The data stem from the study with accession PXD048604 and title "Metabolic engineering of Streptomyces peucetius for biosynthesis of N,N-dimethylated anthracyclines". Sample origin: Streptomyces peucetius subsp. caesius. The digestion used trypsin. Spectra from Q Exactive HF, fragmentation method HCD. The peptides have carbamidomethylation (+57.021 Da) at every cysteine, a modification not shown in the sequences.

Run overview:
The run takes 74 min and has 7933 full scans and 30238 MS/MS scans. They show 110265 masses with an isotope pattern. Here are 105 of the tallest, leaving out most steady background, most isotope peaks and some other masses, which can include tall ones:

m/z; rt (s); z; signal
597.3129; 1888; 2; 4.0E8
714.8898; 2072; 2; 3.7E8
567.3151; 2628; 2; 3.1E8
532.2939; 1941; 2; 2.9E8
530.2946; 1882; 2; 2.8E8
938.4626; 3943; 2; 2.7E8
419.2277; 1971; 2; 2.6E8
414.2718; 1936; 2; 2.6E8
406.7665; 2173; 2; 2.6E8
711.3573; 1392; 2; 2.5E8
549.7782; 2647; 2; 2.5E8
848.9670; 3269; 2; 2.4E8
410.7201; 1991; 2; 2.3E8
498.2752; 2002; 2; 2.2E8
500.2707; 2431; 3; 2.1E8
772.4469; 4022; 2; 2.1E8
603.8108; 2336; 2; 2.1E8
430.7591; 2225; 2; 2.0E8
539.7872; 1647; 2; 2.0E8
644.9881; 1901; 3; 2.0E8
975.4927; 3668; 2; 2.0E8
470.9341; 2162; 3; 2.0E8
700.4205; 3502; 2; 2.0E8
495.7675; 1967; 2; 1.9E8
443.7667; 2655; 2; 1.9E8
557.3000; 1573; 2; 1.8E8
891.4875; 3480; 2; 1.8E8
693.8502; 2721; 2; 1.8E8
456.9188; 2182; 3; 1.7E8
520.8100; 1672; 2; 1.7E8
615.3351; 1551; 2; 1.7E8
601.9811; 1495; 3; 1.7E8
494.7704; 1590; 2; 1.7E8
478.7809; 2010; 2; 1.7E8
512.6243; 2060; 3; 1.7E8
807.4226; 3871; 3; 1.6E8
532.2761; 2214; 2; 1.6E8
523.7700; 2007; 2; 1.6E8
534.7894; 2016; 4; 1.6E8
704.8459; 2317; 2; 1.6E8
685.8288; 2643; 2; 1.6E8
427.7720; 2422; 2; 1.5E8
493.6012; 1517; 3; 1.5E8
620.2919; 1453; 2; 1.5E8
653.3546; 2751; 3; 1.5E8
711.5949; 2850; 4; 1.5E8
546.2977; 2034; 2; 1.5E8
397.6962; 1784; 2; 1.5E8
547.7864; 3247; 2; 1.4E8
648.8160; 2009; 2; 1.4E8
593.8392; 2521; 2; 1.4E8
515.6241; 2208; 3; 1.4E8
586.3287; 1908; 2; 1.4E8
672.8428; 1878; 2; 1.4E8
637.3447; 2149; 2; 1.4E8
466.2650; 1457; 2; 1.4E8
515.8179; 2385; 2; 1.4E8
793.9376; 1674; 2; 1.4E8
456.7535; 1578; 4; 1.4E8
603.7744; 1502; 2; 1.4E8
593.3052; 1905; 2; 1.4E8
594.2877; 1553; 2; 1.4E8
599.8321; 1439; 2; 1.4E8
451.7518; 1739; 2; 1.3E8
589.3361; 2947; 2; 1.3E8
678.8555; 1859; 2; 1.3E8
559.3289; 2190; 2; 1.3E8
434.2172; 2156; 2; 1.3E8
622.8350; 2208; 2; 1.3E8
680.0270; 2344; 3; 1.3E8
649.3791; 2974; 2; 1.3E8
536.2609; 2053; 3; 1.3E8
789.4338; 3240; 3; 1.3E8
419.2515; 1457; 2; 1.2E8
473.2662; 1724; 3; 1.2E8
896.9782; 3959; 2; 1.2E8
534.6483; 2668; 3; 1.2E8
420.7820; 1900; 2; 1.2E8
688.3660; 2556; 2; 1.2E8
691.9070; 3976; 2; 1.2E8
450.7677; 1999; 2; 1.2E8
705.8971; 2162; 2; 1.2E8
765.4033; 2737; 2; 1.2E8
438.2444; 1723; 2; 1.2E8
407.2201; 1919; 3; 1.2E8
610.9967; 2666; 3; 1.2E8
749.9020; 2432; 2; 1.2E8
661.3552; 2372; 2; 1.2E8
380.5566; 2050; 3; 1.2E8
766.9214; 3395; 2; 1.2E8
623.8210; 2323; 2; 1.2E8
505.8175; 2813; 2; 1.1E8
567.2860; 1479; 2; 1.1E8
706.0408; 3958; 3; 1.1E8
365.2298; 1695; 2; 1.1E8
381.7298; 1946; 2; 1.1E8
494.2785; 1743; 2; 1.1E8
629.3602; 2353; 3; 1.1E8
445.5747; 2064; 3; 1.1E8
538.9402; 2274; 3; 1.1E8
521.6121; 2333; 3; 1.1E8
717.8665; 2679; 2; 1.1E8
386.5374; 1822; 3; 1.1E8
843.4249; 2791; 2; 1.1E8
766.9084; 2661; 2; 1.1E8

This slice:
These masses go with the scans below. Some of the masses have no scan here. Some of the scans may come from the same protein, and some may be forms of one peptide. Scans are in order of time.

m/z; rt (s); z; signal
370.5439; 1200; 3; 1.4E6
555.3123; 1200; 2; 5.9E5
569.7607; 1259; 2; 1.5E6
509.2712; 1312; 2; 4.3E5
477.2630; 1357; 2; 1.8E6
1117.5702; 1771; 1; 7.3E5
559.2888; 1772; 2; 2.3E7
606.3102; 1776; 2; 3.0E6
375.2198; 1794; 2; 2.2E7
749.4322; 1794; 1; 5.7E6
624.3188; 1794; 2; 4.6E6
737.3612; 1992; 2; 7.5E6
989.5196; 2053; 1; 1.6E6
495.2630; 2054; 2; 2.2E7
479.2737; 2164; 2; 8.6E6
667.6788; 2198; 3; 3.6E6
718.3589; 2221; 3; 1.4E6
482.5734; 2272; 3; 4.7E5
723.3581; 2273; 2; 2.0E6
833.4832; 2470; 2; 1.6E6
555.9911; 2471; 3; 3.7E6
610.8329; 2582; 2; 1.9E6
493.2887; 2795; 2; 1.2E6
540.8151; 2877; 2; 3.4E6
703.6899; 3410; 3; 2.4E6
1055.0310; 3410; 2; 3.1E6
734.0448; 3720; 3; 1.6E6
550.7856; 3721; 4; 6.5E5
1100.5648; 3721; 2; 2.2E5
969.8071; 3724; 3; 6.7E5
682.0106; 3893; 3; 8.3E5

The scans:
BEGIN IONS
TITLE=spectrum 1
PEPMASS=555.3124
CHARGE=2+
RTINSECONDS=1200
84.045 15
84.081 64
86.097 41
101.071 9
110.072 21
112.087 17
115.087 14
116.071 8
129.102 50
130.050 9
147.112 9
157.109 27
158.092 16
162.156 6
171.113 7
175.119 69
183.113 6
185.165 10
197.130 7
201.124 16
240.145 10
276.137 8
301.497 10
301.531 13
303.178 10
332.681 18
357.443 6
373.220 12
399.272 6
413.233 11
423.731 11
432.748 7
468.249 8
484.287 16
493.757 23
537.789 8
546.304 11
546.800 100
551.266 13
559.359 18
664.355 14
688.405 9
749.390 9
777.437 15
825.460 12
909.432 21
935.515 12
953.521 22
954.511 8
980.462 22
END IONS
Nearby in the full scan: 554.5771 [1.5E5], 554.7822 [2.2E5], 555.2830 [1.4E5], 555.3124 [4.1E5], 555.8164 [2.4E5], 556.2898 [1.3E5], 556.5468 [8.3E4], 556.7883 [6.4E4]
Interpretation: RQHELLSAR
Probability correct: 0.99
Peak labels: imm. E-H2O (84.045) | imm. L/I (86.097) | imm. Q (101.071) | imm. H (110.072) | imm. R-NH3 (112.087) | y1-H2O (157.109) | y1-NH3 (158.092) | y1 (175.119) | internal LS-H2O (183.113) | internal LS (201.124) | b4++ (276.137) | b5++ (332.681) | y7++ (413.233) | b7-H2O++ (423.731) | parent-H2O++ (546.304) | parent-NH3++ (546.800) | b4 (551.266) | y5 (559.359) | b5 (664.355) | y6 (688.405) | b6 (777.437) | y7 (825.460) | b8 (935.515) | y8 (953.521)

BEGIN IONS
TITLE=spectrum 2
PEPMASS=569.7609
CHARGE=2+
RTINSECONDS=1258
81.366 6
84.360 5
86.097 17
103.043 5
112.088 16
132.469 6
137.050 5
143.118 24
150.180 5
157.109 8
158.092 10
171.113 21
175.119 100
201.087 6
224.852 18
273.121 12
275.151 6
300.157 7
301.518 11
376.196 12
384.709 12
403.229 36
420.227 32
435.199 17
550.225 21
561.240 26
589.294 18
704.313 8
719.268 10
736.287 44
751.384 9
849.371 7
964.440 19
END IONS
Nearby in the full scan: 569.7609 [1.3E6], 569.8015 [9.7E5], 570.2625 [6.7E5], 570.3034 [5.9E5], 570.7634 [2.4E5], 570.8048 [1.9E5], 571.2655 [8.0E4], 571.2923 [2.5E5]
Interpretation: RYDDADLDR
Probability correct: 0.99
Peak labels: imm. L/I (86.097) | imm. R-NH3 (112.088) | y1-H2O (157.109) | y1-NH3 (158.092) | y1 (175.119) | y2-NH3 (273.121) | internal ADL (300.157) | y3 (403.229) | b3 (435.199) | b4 (550.225) | parent-NH3++ (561.240) | y5 (589.294) | y6 (704.313) | b6-NH3 (719.268) | b6 (736.287) | b7 (849.371)

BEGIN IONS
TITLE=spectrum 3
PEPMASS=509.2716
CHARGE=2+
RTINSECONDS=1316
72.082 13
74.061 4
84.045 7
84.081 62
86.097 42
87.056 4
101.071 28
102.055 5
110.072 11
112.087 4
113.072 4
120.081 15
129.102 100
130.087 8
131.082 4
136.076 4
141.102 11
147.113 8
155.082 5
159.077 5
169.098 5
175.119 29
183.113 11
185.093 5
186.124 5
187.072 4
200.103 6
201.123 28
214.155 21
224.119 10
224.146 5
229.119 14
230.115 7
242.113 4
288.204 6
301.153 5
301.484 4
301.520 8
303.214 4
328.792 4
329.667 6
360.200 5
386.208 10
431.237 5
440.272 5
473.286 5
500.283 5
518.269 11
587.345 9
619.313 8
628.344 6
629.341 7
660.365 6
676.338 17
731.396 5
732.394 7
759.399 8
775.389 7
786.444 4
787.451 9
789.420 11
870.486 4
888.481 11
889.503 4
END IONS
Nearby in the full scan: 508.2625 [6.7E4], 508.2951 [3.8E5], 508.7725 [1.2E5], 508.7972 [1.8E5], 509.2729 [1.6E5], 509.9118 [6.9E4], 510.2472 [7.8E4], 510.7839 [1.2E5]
Interpretation: EVLGTSAANR
Probability correct: 0.99
Peak labels: imm. V (72.082) | imm. T (74.061) | imm. E-H2O (84.045) | imm. L/I (86.097) | imm. N (87.056) | a1 (102.055) | imm. R-NH3 (112.087) | y1 (175.119) | a2 (201.123) | b2 (229.119) | internal SAA (230.115) | y6-H2O++ (301.153) | y7-H2O++ (329.667) | y3 (360.200) | y8-H2O++ (386.208) | y4 (431.237) | y5 (518.269) | y6 (619.313) | y7 (676.338) | y8 (789.420) | y9-H2O (870.486)

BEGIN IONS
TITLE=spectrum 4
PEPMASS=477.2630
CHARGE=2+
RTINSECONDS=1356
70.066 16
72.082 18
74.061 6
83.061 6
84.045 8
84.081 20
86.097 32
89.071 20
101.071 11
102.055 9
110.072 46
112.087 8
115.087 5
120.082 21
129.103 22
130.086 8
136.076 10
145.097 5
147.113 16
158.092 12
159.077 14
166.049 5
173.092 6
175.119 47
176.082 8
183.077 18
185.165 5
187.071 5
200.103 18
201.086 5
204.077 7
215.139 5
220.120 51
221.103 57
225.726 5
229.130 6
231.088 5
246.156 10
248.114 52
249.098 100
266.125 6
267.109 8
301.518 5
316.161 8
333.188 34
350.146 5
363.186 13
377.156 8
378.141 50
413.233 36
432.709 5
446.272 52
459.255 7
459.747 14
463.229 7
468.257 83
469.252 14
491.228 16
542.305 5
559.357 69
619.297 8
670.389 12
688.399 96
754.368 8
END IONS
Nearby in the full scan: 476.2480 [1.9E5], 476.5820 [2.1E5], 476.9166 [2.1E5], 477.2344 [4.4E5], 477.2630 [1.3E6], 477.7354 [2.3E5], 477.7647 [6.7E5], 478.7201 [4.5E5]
Against scan 1, the neutral mass is about 156.10 Da lighter. The peaks in common include that scan's y1, y5, y6 and y7++.
Interpretation: QHELLSAR
Probability correct: 0.99
Peak labels: imm. E-H2O (84.045) | imm. L/I (86.097) | a1 (101.071) | imm. E (102.055) | imm. H (110.072) | imm. R-NH3 (112.087) | y1-NH3 (158.092) | internal SA (159.077) | y1 (175.119) | y2-NH3 (229.130) | y2 (246.156) | b2-H2O (248.114) | b2-NH3 (249.098) | b2 (266.125) | internal HE (267.109) | y3-NH3 (316.161) | y3 (333.188) | b3-H2O (377.156) | b3-NH3 (378.141) | y7++ (413.233) | y4 (446.272) | parent-H2O++ (468.257) | b4-NH3 (491.228) | y5 (559.357) | y6-H2O (670.389) | y6 (688.399)

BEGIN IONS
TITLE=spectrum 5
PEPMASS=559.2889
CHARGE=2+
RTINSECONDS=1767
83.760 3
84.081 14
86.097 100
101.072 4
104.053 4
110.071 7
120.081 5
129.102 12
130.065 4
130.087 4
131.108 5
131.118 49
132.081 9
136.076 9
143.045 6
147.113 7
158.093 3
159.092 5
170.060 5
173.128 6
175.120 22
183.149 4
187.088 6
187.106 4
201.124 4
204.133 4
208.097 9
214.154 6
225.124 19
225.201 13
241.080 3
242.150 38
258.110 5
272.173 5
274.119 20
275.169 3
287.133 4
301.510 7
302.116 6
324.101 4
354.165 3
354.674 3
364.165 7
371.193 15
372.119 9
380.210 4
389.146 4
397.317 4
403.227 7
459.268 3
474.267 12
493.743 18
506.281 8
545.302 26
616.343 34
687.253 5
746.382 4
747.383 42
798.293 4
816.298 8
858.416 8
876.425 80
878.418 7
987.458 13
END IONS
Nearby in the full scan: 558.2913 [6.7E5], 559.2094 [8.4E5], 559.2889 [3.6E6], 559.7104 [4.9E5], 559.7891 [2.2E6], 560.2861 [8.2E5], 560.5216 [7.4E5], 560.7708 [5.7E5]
Interpretation: LQEMAAAVER
Probability correct: 0.99
Peak labels: imm. L/I (86.097) | imm. Q (101.072) | imm. M (104.053) | y1-NH3 (158.093) | y1 (175.120) | a2 (214.154) | b2-NH3 (225.124) | b2 (242.150) | internal QE (258.110) | y2-NH3 (287.133) | b3-NH3 (354.165) | b3 (371.193) | y3 (403.227) | y4 (474.267) | y9-H2O++ (493.743) | y5 (545.302) | y6 (616.343) | y7 (747.383) | y8-H2O (858.416) | y8 (876.425) | y9-NH3 (987.458)

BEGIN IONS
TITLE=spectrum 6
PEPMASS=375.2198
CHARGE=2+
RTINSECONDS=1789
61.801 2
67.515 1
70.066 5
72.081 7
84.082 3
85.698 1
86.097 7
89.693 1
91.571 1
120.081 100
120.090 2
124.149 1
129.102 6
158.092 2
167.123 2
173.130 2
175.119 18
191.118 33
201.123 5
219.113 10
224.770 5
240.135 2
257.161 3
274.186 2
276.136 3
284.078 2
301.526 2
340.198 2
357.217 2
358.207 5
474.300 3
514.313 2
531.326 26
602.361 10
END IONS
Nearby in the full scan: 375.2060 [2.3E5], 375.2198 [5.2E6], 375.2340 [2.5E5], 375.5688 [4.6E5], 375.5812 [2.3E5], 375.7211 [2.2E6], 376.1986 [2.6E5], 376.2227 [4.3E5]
Interpretation: FAGVTVR
Probability correct: 0.99
Peak labels: imm. V (72.081) | imm. F (120.081) | y1-NH3 (158.092) | internal VT-CO (173.130) | y1 (175.119) | a2 (191.118) | internal VT (201.123) | b2 (219.113) | y2-NH3 (257.161) | y2 (274.186) | b3 (276.136) | y3-H2O (357.217) | y3-NH3 (358.207) | y4 (474.300) | y5 (531.326) | y6 (602.361)

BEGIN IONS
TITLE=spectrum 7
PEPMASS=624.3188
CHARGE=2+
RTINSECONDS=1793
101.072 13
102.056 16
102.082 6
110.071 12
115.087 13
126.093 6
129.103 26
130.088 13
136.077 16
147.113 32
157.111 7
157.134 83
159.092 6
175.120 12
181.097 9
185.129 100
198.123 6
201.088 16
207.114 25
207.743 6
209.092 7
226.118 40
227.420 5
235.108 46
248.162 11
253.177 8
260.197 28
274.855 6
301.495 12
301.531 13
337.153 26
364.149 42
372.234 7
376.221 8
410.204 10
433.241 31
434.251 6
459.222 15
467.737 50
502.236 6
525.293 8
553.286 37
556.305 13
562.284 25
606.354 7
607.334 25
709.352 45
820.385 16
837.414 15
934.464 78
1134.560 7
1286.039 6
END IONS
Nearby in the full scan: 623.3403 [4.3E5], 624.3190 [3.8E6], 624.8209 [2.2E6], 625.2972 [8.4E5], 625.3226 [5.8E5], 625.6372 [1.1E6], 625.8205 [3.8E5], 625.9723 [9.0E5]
Interpretation: LAEPQFEGQTK
Probability correct: 0.99
Peak labels: imm. Q (101.072) | imm. E (102.056) | y1-H2O (129.103) | y1-NH3 (130.088) | y1 (147.113) | a2 (157.134) | b2 (185.129) | internal PQ-CO (198.123) | internal AE (201.088) | internal PQ (226.118) | y2 (248.162) | y3 (376.221) | y7-H2O++ (410.204) | y4 (433.241) | y8-NH3++ (459.222) | y8++ (467.737) | y5 (562.284) | y6 (709.352) | y7-NH3 (820.385) | y7 (837.414) | y8 (934.464)

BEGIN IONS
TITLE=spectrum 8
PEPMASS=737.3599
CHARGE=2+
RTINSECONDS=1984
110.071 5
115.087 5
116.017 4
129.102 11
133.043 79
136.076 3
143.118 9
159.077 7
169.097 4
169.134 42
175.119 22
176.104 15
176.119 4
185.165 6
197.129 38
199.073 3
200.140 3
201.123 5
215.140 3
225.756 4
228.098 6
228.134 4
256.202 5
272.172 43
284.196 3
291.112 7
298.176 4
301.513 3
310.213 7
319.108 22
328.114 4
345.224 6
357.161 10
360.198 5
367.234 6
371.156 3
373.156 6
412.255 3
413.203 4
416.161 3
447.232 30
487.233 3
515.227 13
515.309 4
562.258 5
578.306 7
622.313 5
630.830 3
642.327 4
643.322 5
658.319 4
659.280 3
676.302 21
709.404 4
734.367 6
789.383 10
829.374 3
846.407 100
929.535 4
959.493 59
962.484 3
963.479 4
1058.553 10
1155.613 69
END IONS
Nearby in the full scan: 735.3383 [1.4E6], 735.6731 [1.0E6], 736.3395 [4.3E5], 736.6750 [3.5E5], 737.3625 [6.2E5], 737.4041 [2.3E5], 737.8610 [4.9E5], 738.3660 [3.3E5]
Interpretation: TGCPVIGINDSGGAR
Probability correct: 0.99
Peak labels: imm. C(cam) (133.043) | b2 (159.077) | internal PV-CO (169.134) | y1 (175.119) | internal PV (197.129) | internal IN-CO (200.140) | internal IN (228.134) | internal IGI (284.196) | a3 (291.112) | internal PVI (310.213) | b3 (319.108) | internal CPV (357.161) | y4 (360.198) | internal PVIG (367.234) | b4 (416.161) | y5 (447.232) | a5 (487.233) | b5 (515.227) | y6 (562.258) | y12++ (578.306) | y13++ (658.319) | y7-NH3 (659.280) | y7 (676.302) | y8 (789.383) | y9-NH3 (829.374) | y9 (846.407) | y10 (959.493) | y11 (1058.553) | y12 (1155.613)
Looks chimeric with: VLQAVLDHHDGLR (2+, m/z 736.90): y3 (345.224) | b4 (412.255) | y6 (734.367) | y8 (962.484)

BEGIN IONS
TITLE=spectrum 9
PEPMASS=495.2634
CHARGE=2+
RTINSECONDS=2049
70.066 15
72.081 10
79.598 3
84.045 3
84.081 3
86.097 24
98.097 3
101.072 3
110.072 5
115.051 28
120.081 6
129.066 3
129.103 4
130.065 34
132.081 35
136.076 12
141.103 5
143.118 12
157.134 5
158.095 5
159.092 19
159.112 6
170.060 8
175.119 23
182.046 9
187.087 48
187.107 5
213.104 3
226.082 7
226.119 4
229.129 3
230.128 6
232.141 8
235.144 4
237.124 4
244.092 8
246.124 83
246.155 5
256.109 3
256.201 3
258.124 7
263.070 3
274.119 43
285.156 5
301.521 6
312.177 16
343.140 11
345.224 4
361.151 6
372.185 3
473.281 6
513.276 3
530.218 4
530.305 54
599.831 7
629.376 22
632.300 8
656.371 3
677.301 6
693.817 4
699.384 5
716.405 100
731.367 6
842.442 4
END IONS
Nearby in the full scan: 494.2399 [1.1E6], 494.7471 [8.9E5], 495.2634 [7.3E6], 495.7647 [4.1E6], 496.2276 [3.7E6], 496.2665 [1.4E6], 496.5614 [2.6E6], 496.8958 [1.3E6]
Interpretation: SWSVGQVAR
Probability correct: 0.99
Peak labels: imm. V (72.081) | imm. Q-NH3 (84.045) | imm. Q (101.072) | y1-NH3 (158.095) | imm. W (159.092) | internal SV-CO (159.112) | y1 (175.119) | internal SV (187.107) | y2-NH3 (229.129) | a2 (246.124) | y2 (246.155) | b2-H2O (256.109) | b2 (274.119) | internal VGQ (285.156) | b3-H2O (343.140) | y3 (345.224) | b3 (361.151) | internal SVGQ (372.185) | y4 (473.281) | y5-NH3 (513.276) | y5 (530.305) | y6 (629.376) | y7-NH3 (699.384) | y7 (716.405)

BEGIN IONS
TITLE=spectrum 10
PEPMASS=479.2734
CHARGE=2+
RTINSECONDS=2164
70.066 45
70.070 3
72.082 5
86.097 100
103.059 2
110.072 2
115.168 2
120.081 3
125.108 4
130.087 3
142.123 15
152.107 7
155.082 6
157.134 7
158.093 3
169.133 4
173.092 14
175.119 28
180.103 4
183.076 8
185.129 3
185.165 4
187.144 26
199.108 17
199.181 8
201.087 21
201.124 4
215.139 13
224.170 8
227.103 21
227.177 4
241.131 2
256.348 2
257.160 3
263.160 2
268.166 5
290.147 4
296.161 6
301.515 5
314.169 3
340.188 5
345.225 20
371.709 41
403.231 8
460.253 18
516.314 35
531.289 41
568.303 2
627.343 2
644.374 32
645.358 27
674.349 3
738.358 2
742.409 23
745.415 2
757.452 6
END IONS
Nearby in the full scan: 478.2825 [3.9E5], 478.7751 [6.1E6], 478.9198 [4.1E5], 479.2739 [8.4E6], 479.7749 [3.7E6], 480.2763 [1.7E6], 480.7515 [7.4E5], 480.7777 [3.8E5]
Interpretation: EAILAN(deam)AVR
Probability correct: 0.99
Peak labels: imm. V (72.082) | imm. L/I (86.097) | internal AI-CO (157.134) | y1-NH3 (158.093) | a2 (173.092) | y1 (175.119) | b2-H2O (183.076) | internal AI (185.129) | internal IL-CO (199.181) | b2 (201.087) | internal IL (227.177) | y2-NH3 (257.160) | b3-H2O (296.161) | b3 (314.169) | y3 (345.225) | y4 (460.253) | y5 (531.289) | y6-NH3 (627.343) | y6 (644.374) | y7 (757.452)

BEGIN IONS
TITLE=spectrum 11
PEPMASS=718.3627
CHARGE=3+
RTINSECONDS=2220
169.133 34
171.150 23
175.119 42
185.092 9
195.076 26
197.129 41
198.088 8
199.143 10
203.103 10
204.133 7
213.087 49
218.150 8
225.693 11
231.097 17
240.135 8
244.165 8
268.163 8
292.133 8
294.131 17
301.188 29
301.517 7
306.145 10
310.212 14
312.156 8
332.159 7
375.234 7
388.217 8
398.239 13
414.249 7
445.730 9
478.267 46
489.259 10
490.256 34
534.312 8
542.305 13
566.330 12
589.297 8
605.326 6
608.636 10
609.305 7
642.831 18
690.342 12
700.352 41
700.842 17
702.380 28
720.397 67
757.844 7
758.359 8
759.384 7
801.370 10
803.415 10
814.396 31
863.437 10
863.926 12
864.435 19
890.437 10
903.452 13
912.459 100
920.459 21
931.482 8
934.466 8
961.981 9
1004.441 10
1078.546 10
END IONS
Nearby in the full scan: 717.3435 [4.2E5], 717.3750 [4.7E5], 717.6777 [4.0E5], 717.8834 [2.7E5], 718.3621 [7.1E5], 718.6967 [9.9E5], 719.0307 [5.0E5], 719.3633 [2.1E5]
Interpretation: ETVPVLDDRGHMTPTEVTR
Probability correct: 0.99
Peak labels: y1 (175.119) | a2 (203.103) | b2-H2O (213.087) | b2 (231.097) | internal PVL (310.212) | b3-H2O (312.156) | y3 (375.234) | y5 (605.326) | y16+++ (608.636) | y11++ (642.831) | y12++ (700.352) | y6 (702.380) | y13++ (757.844) | y7 (803.415) | y14++ (814.396) | y15++ (863.926) | y16-H2O++ (903.452) | y16++ (912.459) | y8 (934.466) | y17++ (961.981)

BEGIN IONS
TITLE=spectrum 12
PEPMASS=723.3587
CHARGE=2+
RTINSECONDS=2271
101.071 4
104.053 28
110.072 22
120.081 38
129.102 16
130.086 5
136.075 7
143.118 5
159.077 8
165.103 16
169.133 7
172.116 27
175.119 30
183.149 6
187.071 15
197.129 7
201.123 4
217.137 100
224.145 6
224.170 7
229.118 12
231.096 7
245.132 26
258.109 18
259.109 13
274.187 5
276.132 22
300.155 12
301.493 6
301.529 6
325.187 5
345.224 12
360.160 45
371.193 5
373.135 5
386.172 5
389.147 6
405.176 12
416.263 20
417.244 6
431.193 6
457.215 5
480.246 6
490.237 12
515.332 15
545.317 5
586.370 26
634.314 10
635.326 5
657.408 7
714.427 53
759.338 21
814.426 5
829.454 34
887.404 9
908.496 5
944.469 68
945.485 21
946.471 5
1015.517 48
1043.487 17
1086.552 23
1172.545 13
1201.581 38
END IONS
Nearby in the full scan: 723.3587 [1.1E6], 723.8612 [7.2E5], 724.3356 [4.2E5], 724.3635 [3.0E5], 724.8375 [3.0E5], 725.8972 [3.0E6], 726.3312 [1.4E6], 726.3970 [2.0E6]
Interpretation: MLDAADDGAAVAAVR
Probability correct: 0.99
Peak labels: imm. M (104.053) | internal DA-CO (159.077) | y1 (175.119) | internal DA (187.071) | internal LD-CO (201.123) | a2 (217.137) | internal LD (229.118) | b2 (245.132) | internal DAA (258.109) | y2 (274.187) | internal LDA (300.155) | y3 (345.224) | b3 (360.160) | internal LDAA (371.193) | internal DAAD (373.135) | y4 (416.263) | b4 (431.193) | y5 (515.332) | y6 (586.370) | y7 (657.408) | y8 (714.427) | y9 (829.454) | y10 (944.469) | y11 (1015.517) | y12 (1086.552) | y13 (1201.581)
Looks chimeric with: FQEVGGAPGDWER (2+, m/z 724.33): b2 (276.132) | b3 (405.176) | y6 (759.338) | y8 (887.404) | y10 (1043.487)

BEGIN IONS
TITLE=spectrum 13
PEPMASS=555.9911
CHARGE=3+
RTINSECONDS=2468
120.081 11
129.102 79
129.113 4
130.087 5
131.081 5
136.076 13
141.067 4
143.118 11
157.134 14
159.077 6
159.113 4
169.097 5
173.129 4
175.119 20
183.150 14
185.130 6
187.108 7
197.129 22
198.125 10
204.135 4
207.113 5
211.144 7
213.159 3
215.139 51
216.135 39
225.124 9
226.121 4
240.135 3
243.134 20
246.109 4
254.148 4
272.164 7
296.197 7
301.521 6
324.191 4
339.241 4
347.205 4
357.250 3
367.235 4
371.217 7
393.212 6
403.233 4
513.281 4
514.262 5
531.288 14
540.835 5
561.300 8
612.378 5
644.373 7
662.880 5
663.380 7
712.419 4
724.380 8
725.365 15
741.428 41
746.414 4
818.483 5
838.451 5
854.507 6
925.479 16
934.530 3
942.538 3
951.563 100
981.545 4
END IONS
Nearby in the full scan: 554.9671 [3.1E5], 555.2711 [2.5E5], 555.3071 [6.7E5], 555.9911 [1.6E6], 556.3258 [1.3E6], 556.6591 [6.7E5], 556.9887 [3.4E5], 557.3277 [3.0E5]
Interpretation: ELVSASKPLPLQVER
Probability correct: 0.99
Peak labels: imm. R (129.113) | internal SA-CO (131.081) | internal SA-H2O (141.067) | internal SA (159.077) | internal VS-CO (159.113) | internal VS-H2O (169.097) | y1 (175.119) | internal PL-CO (183.150) | internal VS (187.108) | internal SK-H2O (198.125) | internal PL (211.144) | internal LV (213.159) | a2 (215.139) | internal SK (216.135) | b2-H2O (225.124) | b2 (243.134) | internal SAS (246.109) | b3-H2O (324.191) | internal KPL (339.241) | y6++ (371.217) | y3 (403.233) | y4-H2O (513.281) | y4-NH3 (514.262) | y4 (531.288) | y5 (644.373) | y12++ (662.880) | y12++ isotope (663.380) | y13++ (712.419) | y6 (741.428) | y7 (854.507) | y8-NH3 (934.530) | y8 (951.563)

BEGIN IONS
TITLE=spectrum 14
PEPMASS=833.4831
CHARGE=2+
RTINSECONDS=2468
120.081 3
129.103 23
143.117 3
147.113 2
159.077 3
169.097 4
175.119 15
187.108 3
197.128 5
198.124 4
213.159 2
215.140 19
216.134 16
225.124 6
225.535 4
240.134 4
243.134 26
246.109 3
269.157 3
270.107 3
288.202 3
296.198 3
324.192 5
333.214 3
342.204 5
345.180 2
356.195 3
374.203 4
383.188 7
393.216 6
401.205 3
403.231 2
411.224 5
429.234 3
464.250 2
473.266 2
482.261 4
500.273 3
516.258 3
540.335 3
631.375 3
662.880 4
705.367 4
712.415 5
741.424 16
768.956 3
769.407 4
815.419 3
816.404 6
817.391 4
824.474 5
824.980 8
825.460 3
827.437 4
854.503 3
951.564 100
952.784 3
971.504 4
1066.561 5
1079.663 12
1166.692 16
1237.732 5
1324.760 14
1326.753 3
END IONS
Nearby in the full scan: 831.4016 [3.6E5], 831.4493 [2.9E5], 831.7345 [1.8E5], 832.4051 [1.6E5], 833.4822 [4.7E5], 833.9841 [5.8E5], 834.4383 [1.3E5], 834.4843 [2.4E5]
Same neutral mass as scan 13, in a different charge state and at about the same time. The peaks in common include scan 13's b2, y1, y3, y6, y7, y8, y12++ and y13++.
Interpretation: ELVSASKPLPLQVER
Probability correct: 0.99
Peak labels: internal SA (159.077) | internal VS-H2O (169.097) | y1 (175.119) | internal VS (187.108) | internal SK-H2O (198.124) | internal LV (213.159) | a2 (215.140) | internal SK (216.134) | b2-H2O (225.124) | b2 (243.134) | internal SAS (246.109) | b3-H2O (324.192) | b3 (342.204) | internal VSAS (345.180) | internal SASK (374.203) | y3 (403.231) | b4-H2O (411.224) | b4 (429.234) | b5-H2O (482.261) | b5 (500.273) | y9++ (540.335) | y12++ (662.880) | y13++ (712.415) | y6 (741.424) | y14++ (768.956) | parent-H2O++ (824.474) | parent-NH3++ (824.980) | y7 (854.503) | y8 (951.564) | y9 (1079.663) | y10 (1166.692) | y11 (1237.732) | y12 (1324.760)

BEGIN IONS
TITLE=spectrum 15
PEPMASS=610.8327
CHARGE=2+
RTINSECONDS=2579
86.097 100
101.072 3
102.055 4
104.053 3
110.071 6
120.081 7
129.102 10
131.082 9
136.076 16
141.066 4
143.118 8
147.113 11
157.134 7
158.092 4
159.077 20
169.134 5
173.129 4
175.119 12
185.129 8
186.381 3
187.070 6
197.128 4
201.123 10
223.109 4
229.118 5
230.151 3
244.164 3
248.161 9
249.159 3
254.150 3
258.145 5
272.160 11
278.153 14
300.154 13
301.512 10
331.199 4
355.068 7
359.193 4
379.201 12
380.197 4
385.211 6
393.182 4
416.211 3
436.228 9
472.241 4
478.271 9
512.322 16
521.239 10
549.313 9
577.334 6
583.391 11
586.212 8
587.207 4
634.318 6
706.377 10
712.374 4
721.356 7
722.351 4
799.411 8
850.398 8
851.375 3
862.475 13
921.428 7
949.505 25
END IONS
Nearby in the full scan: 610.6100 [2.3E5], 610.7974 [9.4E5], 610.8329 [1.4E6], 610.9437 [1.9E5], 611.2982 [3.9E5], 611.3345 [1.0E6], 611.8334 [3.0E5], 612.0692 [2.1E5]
Interpretation: TGLSGVEVVMTK
Probability correct: 0.99
Peak labels: imm. L/I (86.097) | imm. E (102.055) | imm. M (104.053) | y1-H2O (129.102) | a2 (131.082) | b2-H2O (141.066) | y1 (147.113) | b2 (159.077) | internal LS-CO (173.129) | internal LS (201.123) | internal VE (229.118) | y2-H2O (230.151) | a3 (244.164) | y2 (248.161) | b3-H2O (254.150) | internal GLS (258.145) | b3 (272.160) | a4 (331.199) | b4 (359.193) | y3 (379.201) | internal GVEV (385.211) | b5 (416.211) | y4 (478.271) | y5 (577.334) | y6 (706.377) | y8 (862.475) | y9 (949.505)
Looks chimeric with: ADLAESLGADMK (2+, m/z 610.80): b2 (187.070) | y2 (278.153) | b3 (300.154) | y3 (393.182) | y5 (521.239) | y7 (721.356) | y8 (850.398)

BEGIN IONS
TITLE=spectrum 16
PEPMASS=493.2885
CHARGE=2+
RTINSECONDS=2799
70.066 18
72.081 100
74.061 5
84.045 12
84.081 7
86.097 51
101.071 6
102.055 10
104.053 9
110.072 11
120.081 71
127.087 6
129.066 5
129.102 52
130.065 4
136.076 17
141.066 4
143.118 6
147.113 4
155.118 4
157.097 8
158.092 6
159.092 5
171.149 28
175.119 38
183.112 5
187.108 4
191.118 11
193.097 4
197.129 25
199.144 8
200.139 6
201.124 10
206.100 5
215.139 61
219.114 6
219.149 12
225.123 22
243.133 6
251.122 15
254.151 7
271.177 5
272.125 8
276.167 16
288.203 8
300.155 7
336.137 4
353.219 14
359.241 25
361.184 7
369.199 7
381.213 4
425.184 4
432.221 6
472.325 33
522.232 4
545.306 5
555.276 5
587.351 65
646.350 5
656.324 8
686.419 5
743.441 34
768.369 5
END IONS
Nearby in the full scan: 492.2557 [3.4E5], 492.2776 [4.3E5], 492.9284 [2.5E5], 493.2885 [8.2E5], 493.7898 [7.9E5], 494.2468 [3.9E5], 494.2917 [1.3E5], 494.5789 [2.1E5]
Interpretation: ELGVDIALR
Probability correct: 0.99
Peak labels: imm. V (72.081) | imm. E-H2O (84.045) | imm. L/I (86.097) | a1 (102.055) | internal GV-CO (129.102) | internal GV (157.097) | y1-NH3 (158.092) | y1 (175.119) | a2 (215.139) | b2-H2O (225.123) | b2 (243.133) | y2-NH3 (271.177) | internal GVD (272.125) | y2 (288.203) | b3 (300.155) | y3 (359.241) | b4-H2O (381.213) | y4 (472.325) | y5 (587.351) | y6 (686.419) | y7 (743.441)

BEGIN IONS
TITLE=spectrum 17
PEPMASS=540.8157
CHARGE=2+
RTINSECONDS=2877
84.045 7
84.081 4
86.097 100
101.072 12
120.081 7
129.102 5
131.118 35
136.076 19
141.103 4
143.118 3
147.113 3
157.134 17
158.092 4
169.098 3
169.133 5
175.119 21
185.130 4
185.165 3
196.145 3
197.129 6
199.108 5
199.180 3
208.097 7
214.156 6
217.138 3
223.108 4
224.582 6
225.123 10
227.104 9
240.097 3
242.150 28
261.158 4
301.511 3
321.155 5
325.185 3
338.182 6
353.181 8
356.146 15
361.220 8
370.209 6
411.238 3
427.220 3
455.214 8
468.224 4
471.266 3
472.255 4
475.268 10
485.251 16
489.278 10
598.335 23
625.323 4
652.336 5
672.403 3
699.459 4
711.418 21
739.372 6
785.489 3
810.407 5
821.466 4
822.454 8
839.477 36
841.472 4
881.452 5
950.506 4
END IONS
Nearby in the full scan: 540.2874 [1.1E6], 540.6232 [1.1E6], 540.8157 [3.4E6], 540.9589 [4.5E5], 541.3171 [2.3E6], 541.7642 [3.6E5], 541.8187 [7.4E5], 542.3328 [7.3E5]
Interpretation: LQQILFYR
Probability correct: 0.99
Peak labels: imm. Q-NH3 (84.045) | imm. L/I (86.097) | imm. Q (101.072) | imm. F (120.081) | imm. Y (136.076) | y1-NH3 (158.092) | y1 (175.119) | a2 (214.156) | b2-NH3 (225.123) | b2 (242.150) | internal LF (261.158) | y2-NH3 (321.155) | y2 (338.182) | b3-NH3 (353.181) | b3 (370.209) | y3-NH3 (468.224) | y3 (485.251) | y4 (598.335) | y5 (711.418) | y6-NH3 (822.454) | y6 (839.477) | y7-NH3 (950.506)

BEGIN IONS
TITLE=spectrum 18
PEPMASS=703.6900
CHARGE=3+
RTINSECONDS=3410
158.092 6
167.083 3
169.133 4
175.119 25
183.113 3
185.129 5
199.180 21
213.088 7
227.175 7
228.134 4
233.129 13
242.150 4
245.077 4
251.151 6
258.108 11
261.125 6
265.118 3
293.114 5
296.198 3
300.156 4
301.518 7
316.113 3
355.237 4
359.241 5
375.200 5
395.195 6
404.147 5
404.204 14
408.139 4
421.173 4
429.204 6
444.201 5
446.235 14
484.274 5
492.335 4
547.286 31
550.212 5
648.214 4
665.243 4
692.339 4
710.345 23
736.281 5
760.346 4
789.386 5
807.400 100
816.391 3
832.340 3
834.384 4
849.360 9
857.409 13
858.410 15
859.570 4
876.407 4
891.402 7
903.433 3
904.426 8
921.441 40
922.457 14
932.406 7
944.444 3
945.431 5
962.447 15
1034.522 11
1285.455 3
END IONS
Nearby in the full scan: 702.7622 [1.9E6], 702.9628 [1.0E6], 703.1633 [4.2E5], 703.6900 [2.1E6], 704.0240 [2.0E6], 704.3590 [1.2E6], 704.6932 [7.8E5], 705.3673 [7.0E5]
Interpretation: LIQEYEDALLNPYTAAER
Probability correct: 0.99
Peak labels: y1-NH3 (158.092) | y1 (175.119) | internal AL (185.129) | a2 (199.180) | b2 (227.175) | internal LN (228.134) | internal PY-CO (233.129) | internal IQ (242.150) | internal ED (245.077) | internal QE (258.108) | internal PY (261.125) | internal YT (265.118) | internal EY (293.114) | internal DAL (300.156) | internal EDA (316.113) | b3 (355.237) | y3 (375.200) | y7-H2O++ (395.195) | y7++ (404.204) | internal YED (408.139) | internal QEY (421.173) | y4-NH3 (429.204) | y4 (446.235) | b4 (484.274) | y5 (547.286) | internal QEYE (550.212) | y6-H2O (692.339) | y6 (710.345) | y7-H2O (789.386) | y7 (807.400) | b7 (891.402) | y8-H2O (903.433) | y8-NH3 (904.426) | y8 (921.441) | b8-H2O (944.444) | b8-NH3 (945.431) | b8 (962.447) | y9 (1034.522)

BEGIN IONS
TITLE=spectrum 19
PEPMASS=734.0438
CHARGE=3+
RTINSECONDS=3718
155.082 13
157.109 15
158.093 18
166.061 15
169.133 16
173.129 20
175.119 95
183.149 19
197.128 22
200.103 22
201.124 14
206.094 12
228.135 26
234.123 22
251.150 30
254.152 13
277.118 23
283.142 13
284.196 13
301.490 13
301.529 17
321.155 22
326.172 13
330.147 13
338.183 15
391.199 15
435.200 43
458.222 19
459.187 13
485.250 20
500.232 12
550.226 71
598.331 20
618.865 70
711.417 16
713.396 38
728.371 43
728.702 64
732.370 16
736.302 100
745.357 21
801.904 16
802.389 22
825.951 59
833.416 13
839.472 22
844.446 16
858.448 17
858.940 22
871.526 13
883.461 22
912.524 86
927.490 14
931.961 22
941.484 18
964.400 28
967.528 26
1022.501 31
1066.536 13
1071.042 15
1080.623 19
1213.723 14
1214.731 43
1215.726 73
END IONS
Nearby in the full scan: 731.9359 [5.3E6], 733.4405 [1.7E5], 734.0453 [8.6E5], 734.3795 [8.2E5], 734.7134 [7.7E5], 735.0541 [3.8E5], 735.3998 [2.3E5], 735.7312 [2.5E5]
Compared with scan 2, the neutral mass is about 1061.60 Da heavier. Shared peaks include scan 2's b3, b4, b6 and y1.
Interpretation: RYDDADLDRLQQILFYR
Probability correct: 0.99
Peak labels: y1-H2O (157.109) | y1-NH3 (158.093) | y1 (175.119) | y2-NH3 (321.155) | y2 (338.183) | b3 (435.200) | y3 (485.250) | b4 (550.226) | y4 (598.331) | y9++ (618.865) | y5 (711.417) | parent-NH3+++ (728.371) | parent-NH3+++ isotope (728.702) | b6 (736.302) | b12++ (745.357) | b13++ (801.904) | y13++ (825.951) | y6 (839.472) | b14++ (858.448) | y14++ (883.461) | b15++ (931.961) | b8 (964.400) | y7 (967.528) | y16++ (1022.501) | y8 (1080.623)

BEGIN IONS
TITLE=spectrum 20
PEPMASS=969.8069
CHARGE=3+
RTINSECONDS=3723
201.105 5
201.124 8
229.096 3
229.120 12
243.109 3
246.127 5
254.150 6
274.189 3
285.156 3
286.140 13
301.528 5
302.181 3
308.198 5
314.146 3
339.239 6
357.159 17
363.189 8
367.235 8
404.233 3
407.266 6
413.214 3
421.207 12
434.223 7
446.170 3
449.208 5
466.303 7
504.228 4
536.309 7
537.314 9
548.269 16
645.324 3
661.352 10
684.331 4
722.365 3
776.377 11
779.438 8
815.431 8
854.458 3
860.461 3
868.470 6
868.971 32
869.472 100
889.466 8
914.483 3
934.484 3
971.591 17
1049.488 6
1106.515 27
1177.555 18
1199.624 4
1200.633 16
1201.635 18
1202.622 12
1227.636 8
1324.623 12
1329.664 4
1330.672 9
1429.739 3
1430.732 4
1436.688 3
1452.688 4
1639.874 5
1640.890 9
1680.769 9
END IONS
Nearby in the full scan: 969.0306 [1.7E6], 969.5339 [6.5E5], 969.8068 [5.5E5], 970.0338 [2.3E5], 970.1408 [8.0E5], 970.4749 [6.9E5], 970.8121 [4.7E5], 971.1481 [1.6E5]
Interpretation: VEGYPVGIVANQPMQFAGCLDINASEK
Probability correct: 0.99
Peak labels: a2 (201.124) | b2 (229.120) | internal PVG (254.150) | internal VAN (285.156) | b3 (286.140) | internal ANQ (314.146) | internal QPM (357.159) | y3 (363.189) | internal PVGI (367.235) | internal VANQ (413.214) | a4 (421.207) | y4 (434.223) | internal GCLD (446.170) | b4 (449.208) | internal PVGIV (466.303) | internal PMQF (504.228) | y5 (548.269) | b6 (645.324) | y6 (661.352) | b7-H2O (684.331) | y7 (776.377) | b8 (815.431) | y8 (889.466) | y9 (1049.488) | y10 (1106.515) | y11 (1177.555) | b12 (1227.636) | y12 (1324.623) | y13 (1452.688) | y15 (1680.769)

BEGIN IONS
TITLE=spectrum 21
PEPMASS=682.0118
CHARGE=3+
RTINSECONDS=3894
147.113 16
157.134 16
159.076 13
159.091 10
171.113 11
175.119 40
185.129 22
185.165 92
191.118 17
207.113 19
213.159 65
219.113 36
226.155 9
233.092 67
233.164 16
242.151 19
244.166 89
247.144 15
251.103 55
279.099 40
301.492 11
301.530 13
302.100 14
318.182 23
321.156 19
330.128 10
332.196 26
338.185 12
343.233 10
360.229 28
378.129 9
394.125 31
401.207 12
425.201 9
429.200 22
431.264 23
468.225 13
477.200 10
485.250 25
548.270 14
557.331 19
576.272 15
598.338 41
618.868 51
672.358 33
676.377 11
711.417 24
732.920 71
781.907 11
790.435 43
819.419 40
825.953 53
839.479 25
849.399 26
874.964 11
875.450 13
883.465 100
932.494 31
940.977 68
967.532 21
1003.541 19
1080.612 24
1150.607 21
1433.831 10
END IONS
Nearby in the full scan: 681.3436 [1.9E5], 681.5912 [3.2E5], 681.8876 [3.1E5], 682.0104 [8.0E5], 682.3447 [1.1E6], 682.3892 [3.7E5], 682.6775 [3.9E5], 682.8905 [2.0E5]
Relative to scan 19, this peptide measures about 156.10 Da lighter. Recurring here: that scan's y4, y5, y6, y7, y8, y9++, y13++ and y14++. Shifted by that mass: that scan's b3 to 279.099 (b2 here), b4 to 394.125 (b3 here).
Interpretation: YDDADLDRLQQILFYR
Probability correct: 0.99
Peak labels: y1 (175.119) | internal LQ (242.151) | a2 (251.103) | b2 (279.099) | internal DDA (302.100) | y2-NH3 (321.156) | y2 (338.185) | b3 (394.125) | y3-NH3 (468.225) | y3 (485.250) | y4 (598.338) | y9++ (618.868) | y10++ (676.377) | y5 (711.417) | y11++ (732.920) | y12++ (790.435) | y13++ (825.953) | y6 (839.479) | y14-NH3++ (874.964) | y14++ (883.465) | y15++ (940.977) | y7 (967.532) | y8 (1080.612)

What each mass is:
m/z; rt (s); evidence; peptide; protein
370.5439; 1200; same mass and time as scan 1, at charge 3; RQHELLSAR; MerR family transcriptional regulator (A0ABY6ICW9)
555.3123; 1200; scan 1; RQHELLSAR; MerR family transcriptional regulator (A0ABY6ICW9)
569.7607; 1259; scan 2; RYDDADLDR; MerR family transcriptional regulator (A0ABY6ICW9)
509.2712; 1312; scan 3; EVLGTSAANR; DNA topoisomerase (ATP-hydrolyzing) (A0ABY6IFD4)
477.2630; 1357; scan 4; QHELLSAR; MerR family transcriptional regulator (A0ABY6ICW9)
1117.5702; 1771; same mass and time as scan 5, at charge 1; LQEMAAAVER; MerR family transcriptional regulator (A0ABY6ICW9)
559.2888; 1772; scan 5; LQEMAAAVER; MerR family transcriptional regulator (A0ABY6ICW9)
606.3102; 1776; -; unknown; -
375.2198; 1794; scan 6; FAGVTVR; MerR family transcriptional regulator (A0ABY6ICW9)
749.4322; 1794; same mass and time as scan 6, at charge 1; FAGVTVR; MerR family transcriptional regulator (A0ABY6ICW9)
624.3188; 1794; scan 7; LAEPQFEGQTK; DNA topoisomerase (ATP-hydrolyzing) (A0ABY6IFD4)
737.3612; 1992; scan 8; TGCPVIGINDSGGAR; Acyl-CoA carboxylase subunit beta (A0ABY6IAN4)
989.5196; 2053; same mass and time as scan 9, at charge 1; SWSVGQVAR; MerR family transcriptional regulator (A0ABY6ICW9)
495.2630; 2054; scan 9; SWSVGQVAR; MerR family transcriptional regulator (A0ABY6ICW9)
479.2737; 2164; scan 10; EAILAN(deam)AVR; MerR family transcriptional regulator (A0ABY6ICW9)
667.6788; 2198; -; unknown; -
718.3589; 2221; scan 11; ETVPVLDDRGHMTPTEVTR; DNA topoisomerase (ATP-hydrolyzing) (A0ABY6IFD4)
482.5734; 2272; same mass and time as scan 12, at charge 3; MLDAADDGAAVAAVR; -
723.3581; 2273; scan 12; MLDAADDGAAVAAVR; -
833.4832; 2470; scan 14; ELVSASKPLPLQVER; -
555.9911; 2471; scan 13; ELVSASKPLPLQVER; -
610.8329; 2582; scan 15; TGLSGVEVVMTK; DNA topoisomerase (ATP-hydrolyzing) (A0ABY6IFD4)
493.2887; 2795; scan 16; ELGVDIALR; DNA topoisomerase (ATP-hydrolyzing) (A0ABY6IFD4)
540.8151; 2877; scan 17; LQQILFYR; MerR family transcriptional regulator (A0ABY6ICW9)
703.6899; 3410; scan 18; LIQEYEDALLNPYTAAER; Acyl-CoA carboxylase subunit beta (A0ABY6IAN4)
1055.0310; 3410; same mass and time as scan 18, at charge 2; LIQEYEDALLNPYTAAER; Acyl-CoA carboxylase subunit beta (A0ABY6IAN4)
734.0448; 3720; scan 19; RYDDADLDRLQQILFYR; MerR family transcriptional regulator (A0ABY6ICW9)
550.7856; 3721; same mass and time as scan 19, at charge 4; RYDDADLDRLQQILFYR; MerR family transcriptional regulator (A0ABY6ICW9)
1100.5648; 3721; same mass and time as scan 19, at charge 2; RYDDADLDRLQQILFYR; MerR family transcriptional regulator (A0ABY6ICW9)
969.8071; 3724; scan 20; VEGYPVGIVANQPMQFAGCLDINASEK; Acyl-CoA carboxylase subunit beta (A0ABY6IAN4)
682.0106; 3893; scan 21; YDDADLDRLQQILFYR; MerR family transcriptional regulator (A0ABY6ICW9)

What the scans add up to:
- Scans 1, 2, 4, 5, 6, 9, 10, 17, 19 and 21: 10 peptides of MerR family transcriptional regulator (OGH68_20370, A0ABY6ICW9). These scans cover residues 2-17, 40-56, 82-90, 94-103 and 242-250 of its 252 residues.
- Scans 3, 7, 11, 15 and 16: 5 peptides of DNA topoisomerase (ATP-hydrolyzing) (OGH68_27810, A0ABY6IFD4). These scans cover residues 102-113, 286-313 and 383-403 of its 705 residues.
- Scans 8, 18 and 20: 3 peptides of Acyl-CoA carboxylase subunit beta (OGH68_23080, A0ABY6IAN4). These scans cover residues 134-148, 332-358 and 477-494 of its 534 residues.